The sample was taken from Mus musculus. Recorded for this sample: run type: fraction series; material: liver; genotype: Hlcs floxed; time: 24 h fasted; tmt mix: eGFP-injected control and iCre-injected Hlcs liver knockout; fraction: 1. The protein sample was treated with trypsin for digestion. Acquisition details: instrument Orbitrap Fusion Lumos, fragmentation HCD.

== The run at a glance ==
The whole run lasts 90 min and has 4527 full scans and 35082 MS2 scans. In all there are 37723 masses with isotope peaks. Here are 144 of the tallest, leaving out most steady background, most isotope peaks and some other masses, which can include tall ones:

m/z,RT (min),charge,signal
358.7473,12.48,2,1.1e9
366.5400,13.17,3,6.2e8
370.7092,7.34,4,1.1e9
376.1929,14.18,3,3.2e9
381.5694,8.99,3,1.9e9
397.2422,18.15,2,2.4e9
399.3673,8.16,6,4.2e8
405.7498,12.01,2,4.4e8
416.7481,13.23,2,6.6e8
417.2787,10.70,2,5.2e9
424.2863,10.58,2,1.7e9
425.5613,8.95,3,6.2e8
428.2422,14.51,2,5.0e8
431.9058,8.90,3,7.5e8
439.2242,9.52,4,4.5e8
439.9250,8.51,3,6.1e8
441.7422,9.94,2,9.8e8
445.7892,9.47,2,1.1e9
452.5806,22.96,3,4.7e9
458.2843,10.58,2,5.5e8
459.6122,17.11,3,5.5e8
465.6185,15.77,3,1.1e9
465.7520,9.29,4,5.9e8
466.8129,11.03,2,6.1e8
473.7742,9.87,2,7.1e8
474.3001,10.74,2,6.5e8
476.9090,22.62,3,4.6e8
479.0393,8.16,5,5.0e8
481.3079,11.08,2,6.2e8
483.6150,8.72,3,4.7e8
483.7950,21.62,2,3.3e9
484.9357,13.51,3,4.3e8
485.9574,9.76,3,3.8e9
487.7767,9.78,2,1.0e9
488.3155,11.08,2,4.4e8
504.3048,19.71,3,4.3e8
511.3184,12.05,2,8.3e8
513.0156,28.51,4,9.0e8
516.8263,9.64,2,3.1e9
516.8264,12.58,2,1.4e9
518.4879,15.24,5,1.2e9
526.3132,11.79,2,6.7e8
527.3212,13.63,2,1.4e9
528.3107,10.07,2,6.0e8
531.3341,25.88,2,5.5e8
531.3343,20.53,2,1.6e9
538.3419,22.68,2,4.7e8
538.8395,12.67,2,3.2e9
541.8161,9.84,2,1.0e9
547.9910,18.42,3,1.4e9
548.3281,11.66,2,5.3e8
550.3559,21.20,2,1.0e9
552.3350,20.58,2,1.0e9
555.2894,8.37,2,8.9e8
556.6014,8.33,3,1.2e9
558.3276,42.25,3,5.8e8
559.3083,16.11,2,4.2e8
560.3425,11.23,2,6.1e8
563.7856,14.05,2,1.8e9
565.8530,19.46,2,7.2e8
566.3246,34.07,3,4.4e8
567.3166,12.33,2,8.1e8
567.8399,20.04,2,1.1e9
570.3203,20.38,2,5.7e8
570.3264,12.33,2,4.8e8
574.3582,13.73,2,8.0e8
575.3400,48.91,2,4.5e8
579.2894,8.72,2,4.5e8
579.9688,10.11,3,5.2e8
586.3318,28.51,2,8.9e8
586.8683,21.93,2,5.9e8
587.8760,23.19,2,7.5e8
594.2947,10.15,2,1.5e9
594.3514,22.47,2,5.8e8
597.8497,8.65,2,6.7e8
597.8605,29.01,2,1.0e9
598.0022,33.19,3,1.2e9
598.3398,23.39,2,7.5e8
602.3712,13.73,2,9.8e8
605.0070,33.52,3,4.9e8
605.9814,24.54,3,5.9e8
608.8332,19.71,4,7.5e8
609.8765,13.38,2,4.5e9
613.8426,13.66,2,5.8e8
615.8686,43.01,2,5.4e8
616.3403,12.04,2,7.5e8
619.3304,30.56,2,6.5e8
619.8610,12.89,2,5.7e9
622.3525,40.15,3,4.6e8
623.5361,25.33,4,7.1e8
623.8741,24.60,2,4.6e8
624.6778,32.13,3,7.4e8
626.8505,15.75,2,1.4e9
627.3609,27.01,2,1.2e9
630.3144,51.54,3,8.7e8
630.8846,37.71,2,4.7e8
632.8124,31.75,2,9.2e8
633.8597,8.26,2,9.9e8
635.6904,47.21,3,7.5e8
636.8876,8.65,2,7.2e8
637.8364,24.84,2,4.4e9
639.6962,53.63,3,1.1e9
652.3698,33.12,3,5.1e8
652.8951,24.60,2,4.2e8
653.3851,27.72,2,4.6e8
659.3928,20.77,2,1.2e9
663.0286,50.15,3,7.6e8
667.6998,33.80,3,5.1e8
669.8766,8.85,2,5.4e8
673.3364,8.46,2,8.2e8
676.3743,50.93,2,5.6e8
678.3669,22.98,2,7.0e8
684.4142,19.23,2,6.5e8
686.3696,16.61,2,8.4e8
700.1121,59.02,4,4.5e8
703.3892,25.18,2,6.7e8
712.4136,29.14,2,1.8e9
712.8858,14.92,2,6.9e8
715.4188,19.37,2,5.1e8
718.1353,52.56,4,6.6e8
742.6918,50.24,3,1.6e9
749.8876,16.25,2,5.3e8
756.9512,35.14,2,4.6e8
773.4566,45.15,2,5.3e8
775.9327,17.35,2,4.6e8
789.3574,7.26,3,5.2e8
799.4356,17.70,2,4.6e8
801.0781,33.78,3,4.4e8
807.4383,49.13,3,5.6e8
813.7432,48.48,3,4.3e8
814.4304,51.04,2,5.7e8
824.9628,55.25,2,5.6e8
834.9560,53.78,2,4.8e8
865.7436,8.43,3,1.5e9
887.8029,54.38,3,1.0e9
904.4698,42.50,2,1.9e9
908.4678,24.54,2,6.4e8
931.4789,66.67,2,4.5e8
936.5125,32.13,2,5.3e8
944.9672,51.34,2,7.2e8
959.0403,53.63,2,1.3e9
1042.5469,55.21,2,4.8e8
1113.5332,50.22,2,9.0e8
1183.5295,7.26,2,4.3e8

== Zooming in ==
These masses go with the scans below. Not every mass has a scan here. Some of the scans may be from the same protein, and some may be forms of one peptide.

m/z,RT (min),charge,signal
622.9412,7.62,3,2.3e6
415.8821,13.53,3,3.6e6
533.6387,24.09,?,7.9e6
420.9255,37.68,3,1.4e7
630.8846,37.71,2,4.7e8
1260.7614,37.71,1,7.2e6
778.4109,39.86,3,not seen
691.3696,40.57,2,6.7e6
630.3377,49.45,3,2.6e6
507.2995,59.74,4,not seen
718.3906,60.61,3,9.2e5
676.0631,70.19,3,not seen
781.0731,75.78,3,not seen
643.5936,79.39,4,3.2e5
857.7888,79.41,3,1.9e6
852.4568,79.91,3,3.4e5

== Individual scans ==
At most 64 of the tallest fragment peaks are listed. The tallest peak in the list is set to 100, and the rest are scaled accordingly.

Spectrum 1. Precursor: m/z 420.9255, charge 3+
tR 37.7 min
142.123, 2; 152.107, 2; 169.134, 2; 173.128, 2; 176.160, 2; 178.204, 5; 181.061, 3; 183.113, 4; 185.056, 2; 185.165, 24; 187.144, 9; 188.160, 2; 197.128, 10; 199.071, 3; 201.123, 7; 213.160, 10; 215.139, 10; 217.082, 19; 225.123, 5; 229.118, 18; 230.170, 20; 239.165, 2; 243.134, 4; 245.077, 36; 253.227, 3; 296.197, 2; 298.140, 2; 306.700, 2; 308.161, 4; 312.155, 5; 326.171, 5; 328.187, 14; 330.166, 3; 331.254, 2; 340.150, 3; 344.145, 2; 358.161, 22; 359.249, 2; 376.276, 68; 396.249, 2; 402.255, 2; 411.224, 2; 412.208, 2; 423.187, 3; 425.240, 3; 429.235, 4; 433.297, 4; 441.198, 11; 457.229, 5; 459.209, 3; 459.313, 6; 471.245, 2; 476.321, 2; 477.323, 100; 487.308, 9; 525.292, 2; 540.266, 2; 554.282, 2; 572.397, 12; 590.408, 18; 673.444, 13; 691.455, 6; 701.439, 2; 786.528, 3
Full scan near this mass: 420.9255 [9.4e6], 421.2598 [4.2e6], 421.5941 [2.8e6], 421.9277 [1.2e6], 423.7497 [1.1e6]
Proposed sequence: VLDELTLTK(tmt), 0.99
Protein: Keratin, type I cytoskeletal 10 (KRT10, P13645, Homo sapiens) (or a close relative), a common contaminant
Peak annotations:
y(2)	477.323
y(1)	376.276
int(DE)	245.077
a(2)	185.165
int(LDE)	358.161
intact tag	230.170
int(DE-CO)	217.082
y(3)	590.408
int(LD)	229.118
b(3)	328.187
y(4)-H2O	673.444
y(3)-H2O	572.397
int(LT)	215.139
b(2)	213.160
int(LT-H2O)	197.128
int(LT-CO)	187.144
int(LD-CO)	201.123
y(4)	691.455
y(2)-H2O	459.313
int(EL-H2O)	225.123
b(4)	457.229
int(EL)	243.134
a(4)	429.235
y(5)-H2O	786.528
int(LDE-H2O)	340.150
int(DELT)	459.209
int(LDEL)	471.245
y(1)-NH3	359.249
y(2)++	239.165

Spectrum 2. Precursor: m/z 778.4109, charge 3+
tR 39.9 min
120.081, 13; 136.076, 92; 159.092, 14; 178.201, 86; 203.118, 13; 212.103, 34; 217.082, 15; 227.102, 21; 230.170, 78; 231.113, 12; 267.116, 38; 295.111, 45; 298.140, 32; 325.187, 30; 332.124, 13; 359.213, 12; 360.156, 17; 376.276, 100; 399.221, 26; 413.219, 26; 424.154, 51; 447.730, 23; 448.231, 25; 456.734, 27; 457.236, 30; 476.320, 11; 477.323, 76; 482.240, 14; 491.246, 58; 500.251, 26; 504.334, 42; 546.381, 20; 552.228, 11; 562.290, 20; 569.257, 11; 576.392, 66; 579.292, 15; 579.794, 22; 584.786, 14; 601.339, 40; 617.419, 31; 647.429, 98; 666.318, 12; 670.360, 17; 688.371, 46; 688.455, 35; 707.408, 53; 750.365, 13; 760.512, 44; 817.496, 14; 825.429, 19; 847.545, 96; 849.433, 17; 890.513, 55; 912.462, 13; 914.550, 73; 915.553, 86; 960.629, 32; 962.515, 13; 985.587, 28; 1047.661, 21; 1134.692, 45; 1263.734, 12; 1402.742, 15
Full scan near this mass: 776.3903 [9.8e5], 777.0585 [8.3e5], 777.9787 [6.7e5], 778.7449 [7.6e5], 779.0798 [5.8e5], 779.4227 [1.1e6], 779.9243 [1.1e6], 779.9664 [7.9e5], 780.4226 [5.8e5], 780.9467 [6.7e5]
Proposed sequence: (tmt)-ELESHSSWYAPEALQK(tmt), 0.99
Protein: Stromal interaction molecule 1 (Stim1, P70302)
Peak annotations:
y(1)	376.276
immonium Y	136.076
intact tag	230.170
y(6)	914.550
b(7)-H2O++	491.246
b(4)	688.371
y(2)	504.334
b(3)	601.339
y(4)	688.455
int(APE)	298.140
y(3)	617.419
b(6)++ 13C	457.236
y(7)	985.587
b(6)++	456.734
b(7)++	500.251
b(5)++	413.219
b(6)-H2O++ 13C	448.231
b(6)-H2O++	447.730
b(5)	825.429
b(4)-H2O	670.360
immonium W	159.092
y(5)	817.496
b(6)	912.462
b(1)	359.213

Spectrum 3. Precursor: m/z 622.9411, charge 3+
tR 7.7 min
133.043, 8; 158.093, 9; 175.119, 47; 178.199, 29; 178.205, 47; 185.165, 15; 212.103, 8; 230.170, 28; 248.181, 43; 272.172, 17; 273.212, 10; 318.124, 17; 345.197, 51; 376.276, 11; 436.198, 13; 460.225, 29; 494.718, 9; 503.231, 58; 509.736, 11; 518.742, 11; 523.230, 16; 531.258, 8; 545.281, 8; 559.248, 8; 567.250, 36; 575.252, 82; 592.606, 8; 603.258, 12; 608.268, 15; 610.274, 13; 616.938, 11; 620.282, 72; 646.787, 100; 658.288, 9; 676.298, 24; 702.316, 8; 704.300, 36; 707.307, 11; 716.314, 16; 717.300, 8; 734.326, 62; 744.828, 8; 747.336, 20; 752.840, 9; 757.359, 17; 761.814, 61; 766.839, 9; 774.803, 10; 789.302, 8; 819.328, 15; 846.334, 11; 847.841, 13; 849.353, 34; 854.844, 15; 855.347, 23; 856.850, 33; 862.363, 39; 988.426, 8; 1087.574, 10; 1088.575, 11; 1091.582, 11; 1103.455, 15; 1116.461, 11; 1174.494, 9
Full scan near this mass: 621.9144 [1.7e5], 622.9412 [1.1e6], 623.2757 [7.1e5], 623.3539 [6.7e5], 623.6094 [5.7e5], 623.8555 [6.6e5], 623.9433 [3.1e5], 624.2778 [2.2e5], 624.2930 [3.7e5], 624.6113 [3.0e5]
Proposed sequence: (tmt)-N(deam)DDTADRDNPSTC(cam)R, 0.99
Protein: UDP-N-acetylhexosamine pyrophosphorylase-like protein 1 (Uap1l1, Q3TW96)
Peak annotations:
y(11)++	646.787
b(3)	575.252
y(5)	620.282
y(6)	734.326
y(13)++	761.814
y(8)++	503.231
b(1)	345.197
y(1)	175.119
b(6)	862.363
b(8)++	567.250
y(12)++	704.300
y(7)	849.353
b(2)	460.225
intact tag	230.170
b(4)	676.298
b(5)	747.336
y(2)-NH3	318.124
y(4)	523.230
b(11)++	716.314
y(9)-NH3	1103.455
y(3)	436.198
y(5)-NH3	603.258
b(7)++	509.736
b(11)-H2O++	707.307
precursor-H2O+++	616.938
b(8)-NH3	1116.461
y(8)-NH3++	494.718
b(12)++	766.839
b(4)-H2O	658.288
y(10)-NH3	1174.494
y(1)-NH3	158.093
y(8)-NH3	988.426
immonium C(cam)	133.043
y(6)-NH3	717.300
int(NP)	212.103

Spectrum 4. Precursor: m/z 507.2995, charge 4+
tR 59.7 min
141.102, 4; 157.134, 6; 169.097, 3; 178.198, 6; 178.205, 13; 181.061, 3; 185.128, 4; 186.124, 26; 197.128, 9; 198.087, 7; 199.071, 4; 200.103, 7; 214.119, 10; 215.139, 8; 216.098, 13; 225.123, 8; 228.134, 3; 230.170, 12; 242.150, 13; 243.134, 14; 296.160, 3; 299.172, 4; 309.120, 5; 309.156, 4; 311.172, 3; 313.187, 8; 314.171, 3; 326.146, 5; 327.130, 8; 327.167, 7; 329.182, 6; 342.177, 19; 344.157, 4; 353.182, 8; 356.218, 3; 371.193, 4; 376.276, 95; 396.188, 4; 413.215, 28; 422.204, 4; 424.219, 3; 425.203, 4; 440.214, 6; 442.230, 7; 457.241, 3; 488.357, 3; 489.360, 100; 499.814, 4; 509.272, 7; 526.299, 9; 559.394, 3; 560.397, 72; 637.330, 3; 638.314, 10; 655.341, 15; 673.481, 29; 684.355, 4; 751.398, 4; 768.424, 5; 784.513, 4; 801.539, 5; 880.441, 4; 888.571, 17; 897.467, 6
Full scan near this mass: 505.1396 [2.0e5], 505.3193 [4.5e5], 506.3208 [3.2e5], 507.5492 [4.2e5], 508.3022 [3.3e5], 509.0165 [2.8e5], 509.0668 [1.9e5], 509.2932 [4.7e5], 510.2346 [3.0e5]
Proposed sequence: NVQALEIELQSQLALK(tmt), 0.99
Protein: Keratin, type I cytoskeletal 10 (KRT10, P13645, Homo sapiens) (or a close relative), a common contaminant
Peak annotations:
y(2)	489.360
y(1)	376.276
y(3)	560.397
y(4)	673.481
b(4)	413.215
a(2)	186.124
b(3)	342.177
y(6)	888.571
b(6)	655.341
int(LE)	243.134
int(LQ)	242.150
int(QS)	216.098
intact tag	230.170
b(6)-NH3	638.314
b(2)	214.119
b(5)	526.299
int(ELQ-H2O)	353.182
int(QAL)	313.187
int(LE-CO)	215.139
int(LE-H2O)	225.123
int(QS-H2O)	198.087
int(QA)	200.103
b(5)-NH3	509.272
int(QALE)	442.230
int(AL-CO)	157.134
int(LQS)	329.182
b(8)	897.467
b(7)	768.424
int(QSQ-H2O)	326.146
y(5)	801.539
int(VQA)	299.172
int(AL)	185.128
b(8)-NH3	880.441
int(ELQ)	371.193
b(7)-NH3	751.398
int(QSQ)	344.157
y(5)-NH3	784.513
y(7)-H2O++	499.814
b(4)-NH3	396.188
int(ALE-H2O)	296.160
int(LQSQ)	457.241
int(VQ)	228.134
int(LQS-H2O)	311.172
int(LEI)	356.218
b(6)-H2O	637.330
int(ALE)	314.171

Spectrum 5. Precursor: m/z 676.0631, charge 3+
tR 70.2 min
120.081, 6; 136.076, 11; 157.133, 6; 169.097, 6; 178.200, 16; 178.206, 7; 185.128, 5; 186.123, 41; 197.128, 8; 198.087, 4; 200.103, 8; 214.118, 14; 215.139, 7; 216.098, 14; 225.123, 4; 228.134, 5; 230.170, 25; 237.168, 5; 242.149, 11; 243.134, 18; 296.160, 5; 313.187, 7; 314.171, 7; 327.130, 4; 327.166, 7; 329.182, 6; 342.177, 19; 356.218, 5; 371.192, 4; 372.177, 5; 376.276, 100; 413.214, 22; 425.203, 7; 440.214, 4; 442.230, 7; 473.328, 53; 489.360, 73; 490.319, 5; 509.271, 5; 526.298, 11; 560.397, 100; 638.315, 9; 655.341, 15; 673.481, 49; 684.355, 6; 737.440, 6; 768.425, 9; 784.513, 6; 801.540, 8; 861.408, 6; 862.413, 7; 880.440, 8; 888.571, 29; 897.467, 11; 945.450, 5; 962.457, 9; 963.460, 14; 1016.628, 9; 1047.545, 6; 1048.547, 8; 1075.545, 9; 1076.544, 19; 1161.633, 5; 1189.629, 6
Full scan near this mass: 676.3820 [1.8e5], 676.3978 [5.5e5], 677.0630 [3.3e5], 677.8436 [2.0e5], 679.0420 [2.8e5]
The same neutral mass as scan 4, at another charge, but 10 min later. The peaks in common include that scan's b(7), b(8), y(1), y(2), y(3), y(4), y(5) and y(6).
Proposed sequence: NVQALEIELQSQLALK(tmt), 0.99
Protein: Keratin, type I cytoskeletal 10 (KRT10, P13645, Homo sapiens) (or a close relative), a common contaminant
Peak annotations:
y(1)	376.276
y(3)	560.397
y(2)	489.360
y(4)	673.481
a(2)	186.123
y(6)	888.571
intact tag	230.170
b(4)	413.214
b(3)	342.177
int(LE)	243.134
b(6)	655.341
int(QS)	216.098
b(2)	214.118
b(8)	897.467
b(5)	526.298
int(LQ)	242.149
b(6)-NH3	638.315
b(7)	768.425
y(7)	1016.628
int(QA)	200.103
y(5)	801.540
b(8)-NH3	880.440
int(ALE)	314.171
int(LE-CO)	215.139
int(QAL)	313.187
int(QALE)	442.230
y(5)-NH3	784.513
int(LQS)	329.182
int(AL-CO)	157.133
b(5)-NH3	509.271
int(AL)	185.128
int(VQ)	228.134
int(LEI)	356.218
int(EIE)	372.177
int(ALE-H2O)	296.160
int(LE-H2O)	225.123
int(QS-H2O)	198.087
int(ELQ)	371.192

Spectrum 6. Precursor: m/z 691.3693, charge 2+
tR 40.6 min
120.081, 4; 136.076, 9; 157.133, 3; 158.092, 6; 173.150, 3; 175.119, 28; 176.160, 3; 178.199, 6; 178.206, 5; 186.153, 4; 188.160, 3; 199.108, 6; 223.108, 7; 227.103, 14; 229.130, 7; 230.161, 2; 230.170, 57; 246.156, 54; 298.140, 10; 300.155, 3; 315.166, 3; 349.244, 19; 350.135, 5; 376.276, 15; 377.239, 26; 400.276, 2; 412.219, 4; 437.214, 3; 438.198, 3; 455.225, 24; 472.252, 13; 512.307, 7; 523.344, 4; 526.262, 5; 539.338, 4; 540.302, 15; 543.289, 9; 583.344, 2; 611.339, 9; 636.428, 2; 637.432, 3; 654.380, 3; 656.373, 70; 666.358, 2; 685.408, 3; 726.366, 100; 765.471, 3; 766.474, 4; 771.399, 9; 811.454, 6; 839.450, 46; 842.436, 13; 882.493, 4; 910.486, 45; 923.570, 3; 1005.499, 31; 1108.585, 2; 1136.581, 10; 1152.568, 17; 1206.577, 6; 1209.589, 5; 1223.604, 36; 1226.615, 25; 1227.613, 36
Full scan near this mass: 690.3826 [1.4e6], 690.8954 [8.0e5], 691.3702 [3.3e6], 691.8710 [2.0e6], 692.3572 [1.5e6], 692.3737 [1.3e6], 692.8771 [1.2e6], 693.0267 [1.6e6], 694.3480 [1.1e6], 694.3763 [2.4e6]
Proposed sequence: (tmt)-FYADLAPEAR, 0.99
Protein: UDP-N-acetylhexosamine pyrophosphorylase-like protein 1 (Uap1l1, Q3TW96)
Peak annotations:
b(4)	726.366
y(6)	656.373
intact tag	230.170
y(2)	246.156
b(5)	839.450
b(6)	910.486
y(9)	1005.499
y(1)	175.119
b(1)	377.239
y(4)-NH3	455.225
a(1)	349.244
b(2)	540.302
int(PE)	227.103
y(4)	472.252
y(8)	842.436
int(APE)	298.140
b(8)	1136.581
b(3)	611.339
y(5)	543.289
immonium Y	136.076
y(7)	771.399
a(2)	512.307
y(2)-NH3	229.130
int(PE-CO)	199.108
a(5)	811.454
y(1)-NH3	158.092
int(YAD)	350.135
y(5)-NH3	526.262
a(6)	882.493
immonium F	120.081
int(ADL)	300.155
a(8)	1108.585
a(3)	583.344

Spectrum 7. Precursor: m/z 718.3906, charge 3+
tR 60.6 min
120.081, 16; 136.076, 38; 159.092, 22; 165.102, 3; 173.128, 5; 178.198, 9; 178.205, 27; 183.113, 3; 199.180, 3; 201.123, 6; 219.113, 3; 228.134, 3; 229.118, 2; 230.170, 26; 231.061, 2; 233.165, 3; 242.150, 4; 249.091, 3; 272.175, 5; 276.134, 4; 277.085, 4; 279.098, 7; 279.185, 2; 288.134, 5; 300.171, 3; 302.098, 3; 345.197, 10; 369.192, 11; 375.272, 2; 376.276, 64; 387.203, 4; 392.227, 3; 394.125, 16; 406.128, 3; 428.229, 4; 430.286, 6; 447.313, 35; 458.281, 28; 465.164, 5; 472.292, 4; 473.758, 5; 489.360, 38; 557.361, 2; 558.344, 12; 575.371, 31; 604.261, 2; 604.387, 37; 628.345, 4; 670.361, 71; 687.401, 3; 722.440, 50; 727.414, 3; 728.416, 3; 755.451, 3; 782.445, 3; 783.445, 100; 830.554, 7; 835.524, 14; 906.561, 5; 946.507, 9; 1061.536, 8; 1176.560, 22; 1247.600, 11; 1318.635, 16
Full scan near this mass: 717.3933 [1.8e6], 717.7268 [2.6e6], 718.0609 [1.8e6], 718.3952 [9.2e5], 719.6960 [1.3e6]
Proposed sequence: (tmt)-DIPDLYDDAAIFQAK(tmt), 0.99
Protein: Squalene monooxygenase (Sqle, P52019)
Peak annotations:
b(5)	783.445
b(4)	670.361
y(1)	376.276
y(4)	722.440
immonium Y	136.076
y(2)	447.313
y(3)	575.371
b(2)	458.281
intact tag	230.170
b(8)	1176.560
immonium F	120.081
int(YDD)	394.125
b(10)	1318.635
y(5)	835.524
y(3)-NH3	558.344
b(9)	1247.600
b(1)	345.197
b(6)	946.507
b(7)	1061.536
int(YD)	279.098
a(2)	430.286
int(DL-CO)	201.123
y(6)	906.561
int(YDDA)	465.164
int(FQ)	276.134
int(DDA)	302.098
a(5)	755.451
int(DL)	229.118
y(3)-H2O	557.361
int(PDLYD)	604.261
int(DD)	231.061

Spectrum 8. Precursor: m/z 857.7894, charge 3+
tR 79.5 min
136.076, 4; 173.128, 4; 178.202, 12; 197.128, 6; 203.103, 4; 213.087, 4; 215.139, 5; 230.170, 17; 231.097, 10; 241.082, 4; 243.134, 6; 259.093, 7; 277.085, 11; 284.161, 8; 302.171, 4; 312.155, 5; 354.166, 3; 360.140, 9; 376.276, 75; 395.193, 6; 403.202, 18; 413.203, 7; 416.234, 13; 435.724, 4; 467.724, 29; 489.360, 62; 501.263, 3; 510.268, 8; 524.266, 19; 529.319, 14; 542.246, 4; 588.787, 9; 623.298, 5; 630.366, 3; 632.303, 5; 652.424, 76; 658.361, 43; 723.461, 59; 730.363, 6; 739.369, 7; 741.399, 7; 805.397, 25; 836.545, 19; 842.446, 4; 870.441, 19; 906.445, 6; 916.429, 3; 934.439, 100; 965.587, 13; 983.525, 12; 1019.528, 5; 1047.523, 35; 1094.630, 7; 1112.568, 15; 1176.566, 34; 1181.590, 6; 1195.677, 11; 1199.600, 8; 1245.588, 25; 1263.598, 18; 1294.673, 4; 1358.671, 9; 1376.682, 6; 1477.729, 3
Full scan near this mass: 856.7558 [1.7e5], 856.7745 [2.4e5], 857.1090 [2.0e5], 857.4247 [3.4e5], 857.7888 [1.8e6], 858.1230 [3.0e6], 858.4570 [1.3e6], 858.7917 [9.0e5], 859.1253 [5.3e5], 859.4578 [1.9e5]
Proposed sequence: (tmt)-ADLEM(ox)Q(deam)IESLTEELAYLK(tmt), 0.99
Protein: Keratin, type I cytoskeletal 10 (KRT10, P13645, Homo sapiens) (or a close relative), a common contaminant
Peak annotations:
b(6)	934.439
y(3)	652.424
y(1)	376.276
y(2)	489.360
y(4)	723.461
b(4)	658.361
b(7)	1047.523
b(8)	1176.566
b(9)-H2O	1245.588
b(5)	805.397
y(5)	836.545
b(6)-CH4SO	870.441
b(9)	1263.598
intact tag	230.170
b(8)-CH4SO	1112.568
b(3)	529.319
b(2)	416.234
y(6)	965.587
b(7)-CH4SO	983.525
int(EM(ox))	277.085
y(8)	1195.677
int(TE)	231.097
b(10)-H2O	1358.671
int(TEE)	360.140
b(9)-CH4SO	1199.600
int(SLT-H2O)	284.161
int(EE)	259.093
y(7)	1094.630
b(5)-CH4SO	741.399
b(10)	1376.682
int(LT-H2O)	197.128
a(6)	906.445
int(LE)	243.134
int(LT)	215.139
a(7)	1019.528
int(SLT)	302.171
int(TE-H2O)	213.087
immonium Y	136.076
int(TE-CO)	203.103
int(EE-H2O)	241.082
b(6)-H2O	916.429
a(4)	630.366
b(11)	1477.729

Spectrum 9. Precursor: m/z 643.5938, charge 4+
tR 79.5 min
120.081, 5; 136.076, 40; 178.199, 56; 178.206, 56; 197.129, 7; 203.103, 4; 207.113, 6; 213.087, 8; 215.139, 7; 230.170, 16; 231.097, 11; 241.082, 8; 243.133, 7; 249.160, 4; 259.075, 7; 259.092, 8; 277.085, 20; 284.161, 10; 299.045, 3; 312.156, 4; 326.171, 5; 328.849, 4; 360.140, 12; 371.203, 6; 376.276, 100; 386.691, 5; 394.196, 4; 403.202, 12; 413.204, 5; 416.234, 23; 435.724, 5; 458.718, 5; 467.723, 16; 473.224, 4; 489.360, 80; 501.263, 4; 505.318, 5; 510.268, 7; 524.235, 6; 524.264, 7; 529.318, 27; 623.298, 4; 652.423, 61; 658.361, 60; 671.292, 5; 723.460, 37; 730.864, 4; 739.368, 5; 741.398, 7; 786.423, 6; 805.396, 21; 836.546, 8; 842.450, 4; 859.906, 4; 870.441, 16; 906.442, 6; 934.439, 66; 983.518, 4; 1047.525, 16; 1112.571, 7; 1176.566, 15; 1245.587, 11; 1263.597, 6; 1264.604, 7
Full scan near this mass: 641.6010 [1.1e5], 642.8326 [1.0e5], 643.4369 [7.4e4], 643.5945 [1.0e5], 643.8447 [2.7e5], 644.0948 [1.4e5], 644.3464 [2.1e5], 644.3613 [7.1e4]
Same neutral mass as scan 8, at another charge and at about the same time. Shared peaks include that scan's b(7), b(8), b(9), y(1), y(2), y(3), y(4) and y(5).
Proposed sequence: (tmt)-ADLEM(ox)Q(deam)IESLTEELAYLK(tmt), 0.99
Protein: Keratin, type I cytoskeletal 10 (KRT10, P13645, Homo sapiens) (or a close relative), a common contaminant
Peak annotations:
y(1)	376.276
y(2)	489.360
b(6)	934.439
y(3)	652.423
b(4)	658.361
immonium Y	136.076
y(4)	723.460
b(3)	529.318
b(2)	416.234
b(5)	805.396
int(EM(ox))	277.085
b(6)-CH4SO	870.441
b(7)	1047.525
intact tag	230.170
b(8)	1176.566
int(TEE)	360.140
b(9)-H2O	1245.587
int(TE)	231.097
int(TE-H2O)	213.087
y(5)	836.546
int(EE)	259.092
int(EE-H2O)	241.082
b(5)-CH4SO	741.398
int(LT)	215.139
b(8)-CH4SO	1112.571
int(LE)	243.133
int(EM(ox)-H2O)	259.075
b(9) 13C	1264.604
int(LT-H2O)	197.129
b(9)	1263.597
a(6)	906.442
int(LTEE)	473.224
int(TE-CO)	203.103

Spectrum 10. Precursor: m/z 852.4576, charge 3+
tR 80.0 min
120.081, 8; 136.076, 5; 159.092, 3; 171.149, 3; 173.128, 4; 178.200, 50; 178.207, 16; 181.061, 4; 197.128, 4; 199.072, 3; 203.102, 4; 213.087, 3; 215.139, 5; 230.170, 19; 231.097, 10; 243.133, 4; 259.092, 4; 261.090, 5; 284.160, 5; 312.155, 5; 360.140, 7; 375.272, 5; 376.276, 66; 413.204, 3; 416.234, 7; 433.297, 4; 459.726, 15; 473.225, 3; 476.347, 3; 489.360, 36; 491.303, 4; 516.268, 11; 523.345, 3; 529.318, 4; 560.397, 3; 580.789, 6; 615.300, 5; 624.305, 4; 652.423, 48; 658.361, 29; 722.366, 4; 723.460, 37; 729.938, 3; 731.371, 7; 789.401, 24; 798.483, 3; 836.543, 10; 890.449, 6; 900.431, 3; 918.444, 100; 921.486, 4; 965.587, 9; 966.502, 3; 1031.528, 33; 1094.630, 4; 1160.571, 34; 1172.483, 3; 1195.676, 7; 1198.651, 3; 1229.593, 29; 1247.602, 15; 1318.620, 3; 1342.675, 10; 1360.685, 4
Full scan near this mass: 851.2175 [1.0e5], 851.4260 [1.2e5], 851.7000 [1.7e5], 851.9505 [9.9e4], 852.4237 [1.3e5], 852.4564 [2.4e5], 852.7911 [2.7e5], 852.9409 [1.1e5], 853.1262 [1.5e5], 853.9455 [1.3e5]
Compared with scan 9, the neutral mass is about 16.00 Da lighter. Recurring here: that scan's b(2), b(3), b(4), y(1), y(2), y(3), y(4) and y(5). Moved by the same mass: scan 9's b(5) to 789.401, b(6) to 918.444, b(7) to 1031.528, b(8) to 1160.571, b(9) to 1247.602.
Proposed sequence: (tmt)-ADLEMQ(deam)IESLTEELAYLK(tmt), 0.99
Protein: Keratin, type I cytoskeletal 10 (KRT10, P13645, Homo sapiens) (or a close relative), a common contaminant
Peak annotations:
b(6)	918.444
y(1)	376.276
y(3)	652.423
y(4)	723.460
y(2)	489.360
b(8)	1160.571
b(7)	1031.528
b(4)	658.361
b(9)-H2O	1229.593
b(5)	789.401
intact tag	230.170
b(9)	1247.602
y(5)	836.543
b(10)-H2O	1342.675
int(TE)	231.097
y(6)	965.587
b(2)	416.234
int(TEE)	360.140
y(8)	1195.676
a(6)	890.449
int(LT)	215.139
immonium Y	136.076
int(EM)	261.090
b(3)	529.318
y(7)	1094.630
int(EE)	259.092
b(10)	1360.685
int(LE)	243.133
int(LT-H2O)	197.128
int(TE-CO)	203.102
int(TE-H2O)	213.087
int(LTEE)	473.225
b(6)-H2O	900.431

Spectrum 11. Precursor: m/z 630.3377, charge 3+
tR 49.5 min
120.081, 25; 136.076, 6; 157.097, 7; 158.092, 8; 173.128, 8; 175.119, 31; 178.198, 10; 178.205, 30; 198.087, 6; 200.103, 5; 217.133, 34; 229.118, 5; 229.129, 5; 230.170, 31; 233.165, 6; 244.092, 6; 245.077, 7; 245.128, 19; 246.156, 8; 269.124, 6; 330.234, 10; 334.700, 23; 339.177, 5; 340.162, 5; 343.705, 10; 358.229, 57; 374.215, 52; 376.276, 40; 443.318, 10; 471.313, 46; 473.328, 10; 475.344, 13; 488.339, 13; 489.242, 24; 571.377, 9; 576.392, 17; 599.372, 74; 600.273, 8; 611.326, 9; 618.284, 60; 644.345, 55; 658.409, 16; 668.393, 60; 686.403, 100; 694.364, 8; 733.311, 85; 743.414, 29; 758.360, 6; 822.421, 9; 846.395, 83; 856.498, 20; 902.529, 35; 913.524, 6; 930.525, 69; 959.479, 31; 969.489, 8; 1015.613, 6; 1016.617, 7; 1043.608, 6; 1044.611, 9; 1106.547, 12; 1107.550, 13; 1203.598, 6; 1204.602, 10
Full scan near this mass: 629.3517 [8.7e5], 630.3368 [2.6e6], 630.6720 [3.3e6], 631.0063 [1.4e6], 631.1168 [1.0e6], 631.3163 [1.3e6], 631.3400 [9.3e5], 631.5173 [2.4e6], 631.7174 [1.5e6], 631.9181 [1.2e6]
Proposed sequence: (tmt)-QLQSPFILDEDQAR, 0.99
Protein: UDP-N-acetylhexosamine pyrophosphorylase-like protein 1 (Uap1l1, Q3TW96)
Peak annotations:
b(4)	686.403
y(6)	733.311
y(7)	846.395
b(3)	599.372
b(6)	930.525
y(5)	618.284
b(4)-H2O	668.393
b(1)	358.229
y(3)	374.215
b(2)	471.313
a(6)	902.529
int(PF-CO)	217.133
intact tag	230.170
y(1)	175.119
y(8)	959.479
immonium F	120.081
y(4)	489.242
int(PF)	245.128
a(4)	658.409
y(9) 13C	1107.550
y(9)	1106.547
a(1)	330.234
a(2)	443.318
a(3)	571.377
y(5)-H2O	600.273
y(2)	246.156
y(1)-NH3	158.092
int(DE)	245.077
a(7) 13C	1016.617
y(10)	1203.598
int(DQ)	244.092
b(7)	1043.608
a(7)	1015.613
int(LD)	229.118
int(QA)	200.103
y(2)-NH3	229.129

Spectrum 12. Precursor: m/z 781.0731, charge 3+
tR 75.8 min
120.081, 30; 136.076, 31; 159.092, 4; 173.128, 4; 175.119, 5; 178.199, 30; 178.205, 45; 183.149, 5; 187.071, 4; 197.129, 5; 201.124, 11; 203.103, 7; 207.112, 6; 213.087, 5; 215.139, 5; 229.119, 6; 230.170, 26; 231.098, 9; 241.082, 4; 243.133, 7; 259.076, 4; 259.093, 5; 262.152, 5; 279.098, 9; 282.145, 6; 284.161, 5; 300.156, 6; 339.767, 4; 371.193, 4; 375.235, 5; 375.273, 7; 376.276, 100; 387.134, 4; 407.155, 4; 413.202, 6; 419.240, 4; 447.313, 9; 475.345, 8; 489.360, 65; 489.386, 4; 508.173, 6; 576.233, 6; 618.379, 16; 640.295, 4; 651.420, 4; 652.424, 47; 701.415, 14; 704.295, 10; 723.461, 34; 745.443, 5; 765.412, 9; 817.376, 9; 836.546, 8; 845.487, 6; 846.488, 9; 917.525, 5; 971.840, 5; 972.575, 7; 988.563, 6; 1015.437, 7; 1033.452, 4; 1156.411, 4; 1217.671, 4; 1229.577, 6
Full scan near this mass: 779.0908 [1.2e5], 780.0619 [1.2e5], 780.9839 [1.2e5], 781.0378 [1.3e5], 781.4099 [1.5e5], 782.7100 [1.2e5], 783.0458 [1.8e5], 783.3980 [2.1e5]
Relative to scan 9, this peptide measures about 230.15 Da lighter. Shared peaks include that scan's y(1), y(2), y(3), y(4) and y(5). Moved by the same mass: scan 9's b(6) to 704.295, b(7) to 817.376, b(9) to 1033.452.
Proposed sequence: ADLEM(ox)QIESLTEELAYLK(tmt), 0.99
Protein: Keratin, type I cytoskeletal 10 (KRT10, P13645, Homo sapiens) (or a close relative), a common contaminant
Peak annotations:
y(1)	376.276
y(2)	489.360
y(3)	652.424
y(4)	723.461
immonium Y	136.076
intact tag	230.170
int(SL)	201.124
b(6)	704.295
b(7)	817.376
int(TE)	231.098
y(5)	836.546
b(9)-H2O	1015.437
int(TE-CO)	203.103
int(LE)	243.133
b(3)-H2O	282.145
int(DL)	229.119
b(11)-H2O	1229.577
b(3)	300.156
b(5)	576.233
int(LT)	215.139
int(EE)	259.093
int(LT-H2O)	197.129
int(TE-H2O)	213.087
int(SL-CO)	173.128
int(QIE)	371.193
int(EE-H2O)	241.082
b(9)	1033.452
b(6)-CH4SO	640.295
b(2)	187.071

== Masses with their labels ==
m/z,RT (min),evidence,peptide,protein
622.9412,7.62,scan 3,(tmt)-N(deam)DDTADRDNPSTC(cam)R,Uap1l1
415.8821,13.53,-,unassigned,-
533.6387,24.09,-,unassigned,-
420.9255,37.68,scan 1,VLDELTLTK(tmt),"KRT10 of Homo sapiens (or a close relative), a contaminant"
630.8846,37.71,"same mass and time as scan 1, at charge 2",VLDELTLTK(tmt),"KRT10 of Homo sapiens (or a close relative), a contaminant"
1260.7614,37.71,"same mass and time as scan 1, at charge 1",VLDELTLTK(tmt),"KRT10 of Homo sapiens (or a close relative), a contaminant"
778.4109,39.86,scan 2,(tmt)-ELESHSSWYAPEALQK(tmt),Stim1
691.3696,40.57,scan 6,(tmt)-FYADLAPEAR,Uap1l1
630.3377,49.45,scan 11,(tmt)-QLQSPFILDEDQAR,Uap1l1
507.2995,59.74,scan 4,NVQALEIELQSQLALK(tmt),"KRT10 of Homo sapiens (or a close relative), a contaminant"
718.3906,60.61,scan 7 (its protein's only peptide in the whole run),(tmt)-DIPDLYDDAAIFQAK(tmt),Sqle (rests on one peptide)
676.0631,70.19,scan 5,NVQALEIELQSQLALK(tmt),"KRT10 of Homo sapiens (or a close relative), a contaminant"
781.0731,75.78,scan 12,ADLEM(ox)QIESLTEELAYLK(tmt),"KRT10 of Homo sapiens (or a close relative), a contaminant"
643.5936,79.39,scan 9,(tmt)-ADLEM(ox)Q(deam)IESLTEELAYLK(tmt),"KRT10 of Homo sapiens (or a close relative), a contaminant"
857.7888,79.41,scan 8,(tmt)-ADLEM(ox)Q(deam)IESLTEELAYLK(tmt),"KRT10 of Homo sapiens (or a close relative), a contaminant"
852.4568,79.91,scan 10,(tmt)-ADLEMQ(deam)IESLTEELAYLK(tmt),"KRT10 of Homo sapiens (or a close relative), a contaminant"

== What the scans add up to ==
- Scans 1, 4, 5, 8, 9, 10 and 12: 3 peptides of Keratin, type I cytoskeletal 10 (KRT10, P13645, Homo sapiens), a common contaminant. These scans cover residues 258-284 and 371-386 of its 584 residues.
- Scans 3, 6 and 11: 3 peptides of UDP-N-acetylhexosamine pyrophosphorylase-like protein 1 (Uap1l1, Q3TW96). These scans cover residues 22-31, 411-424 and 487-500 of its 507 residues.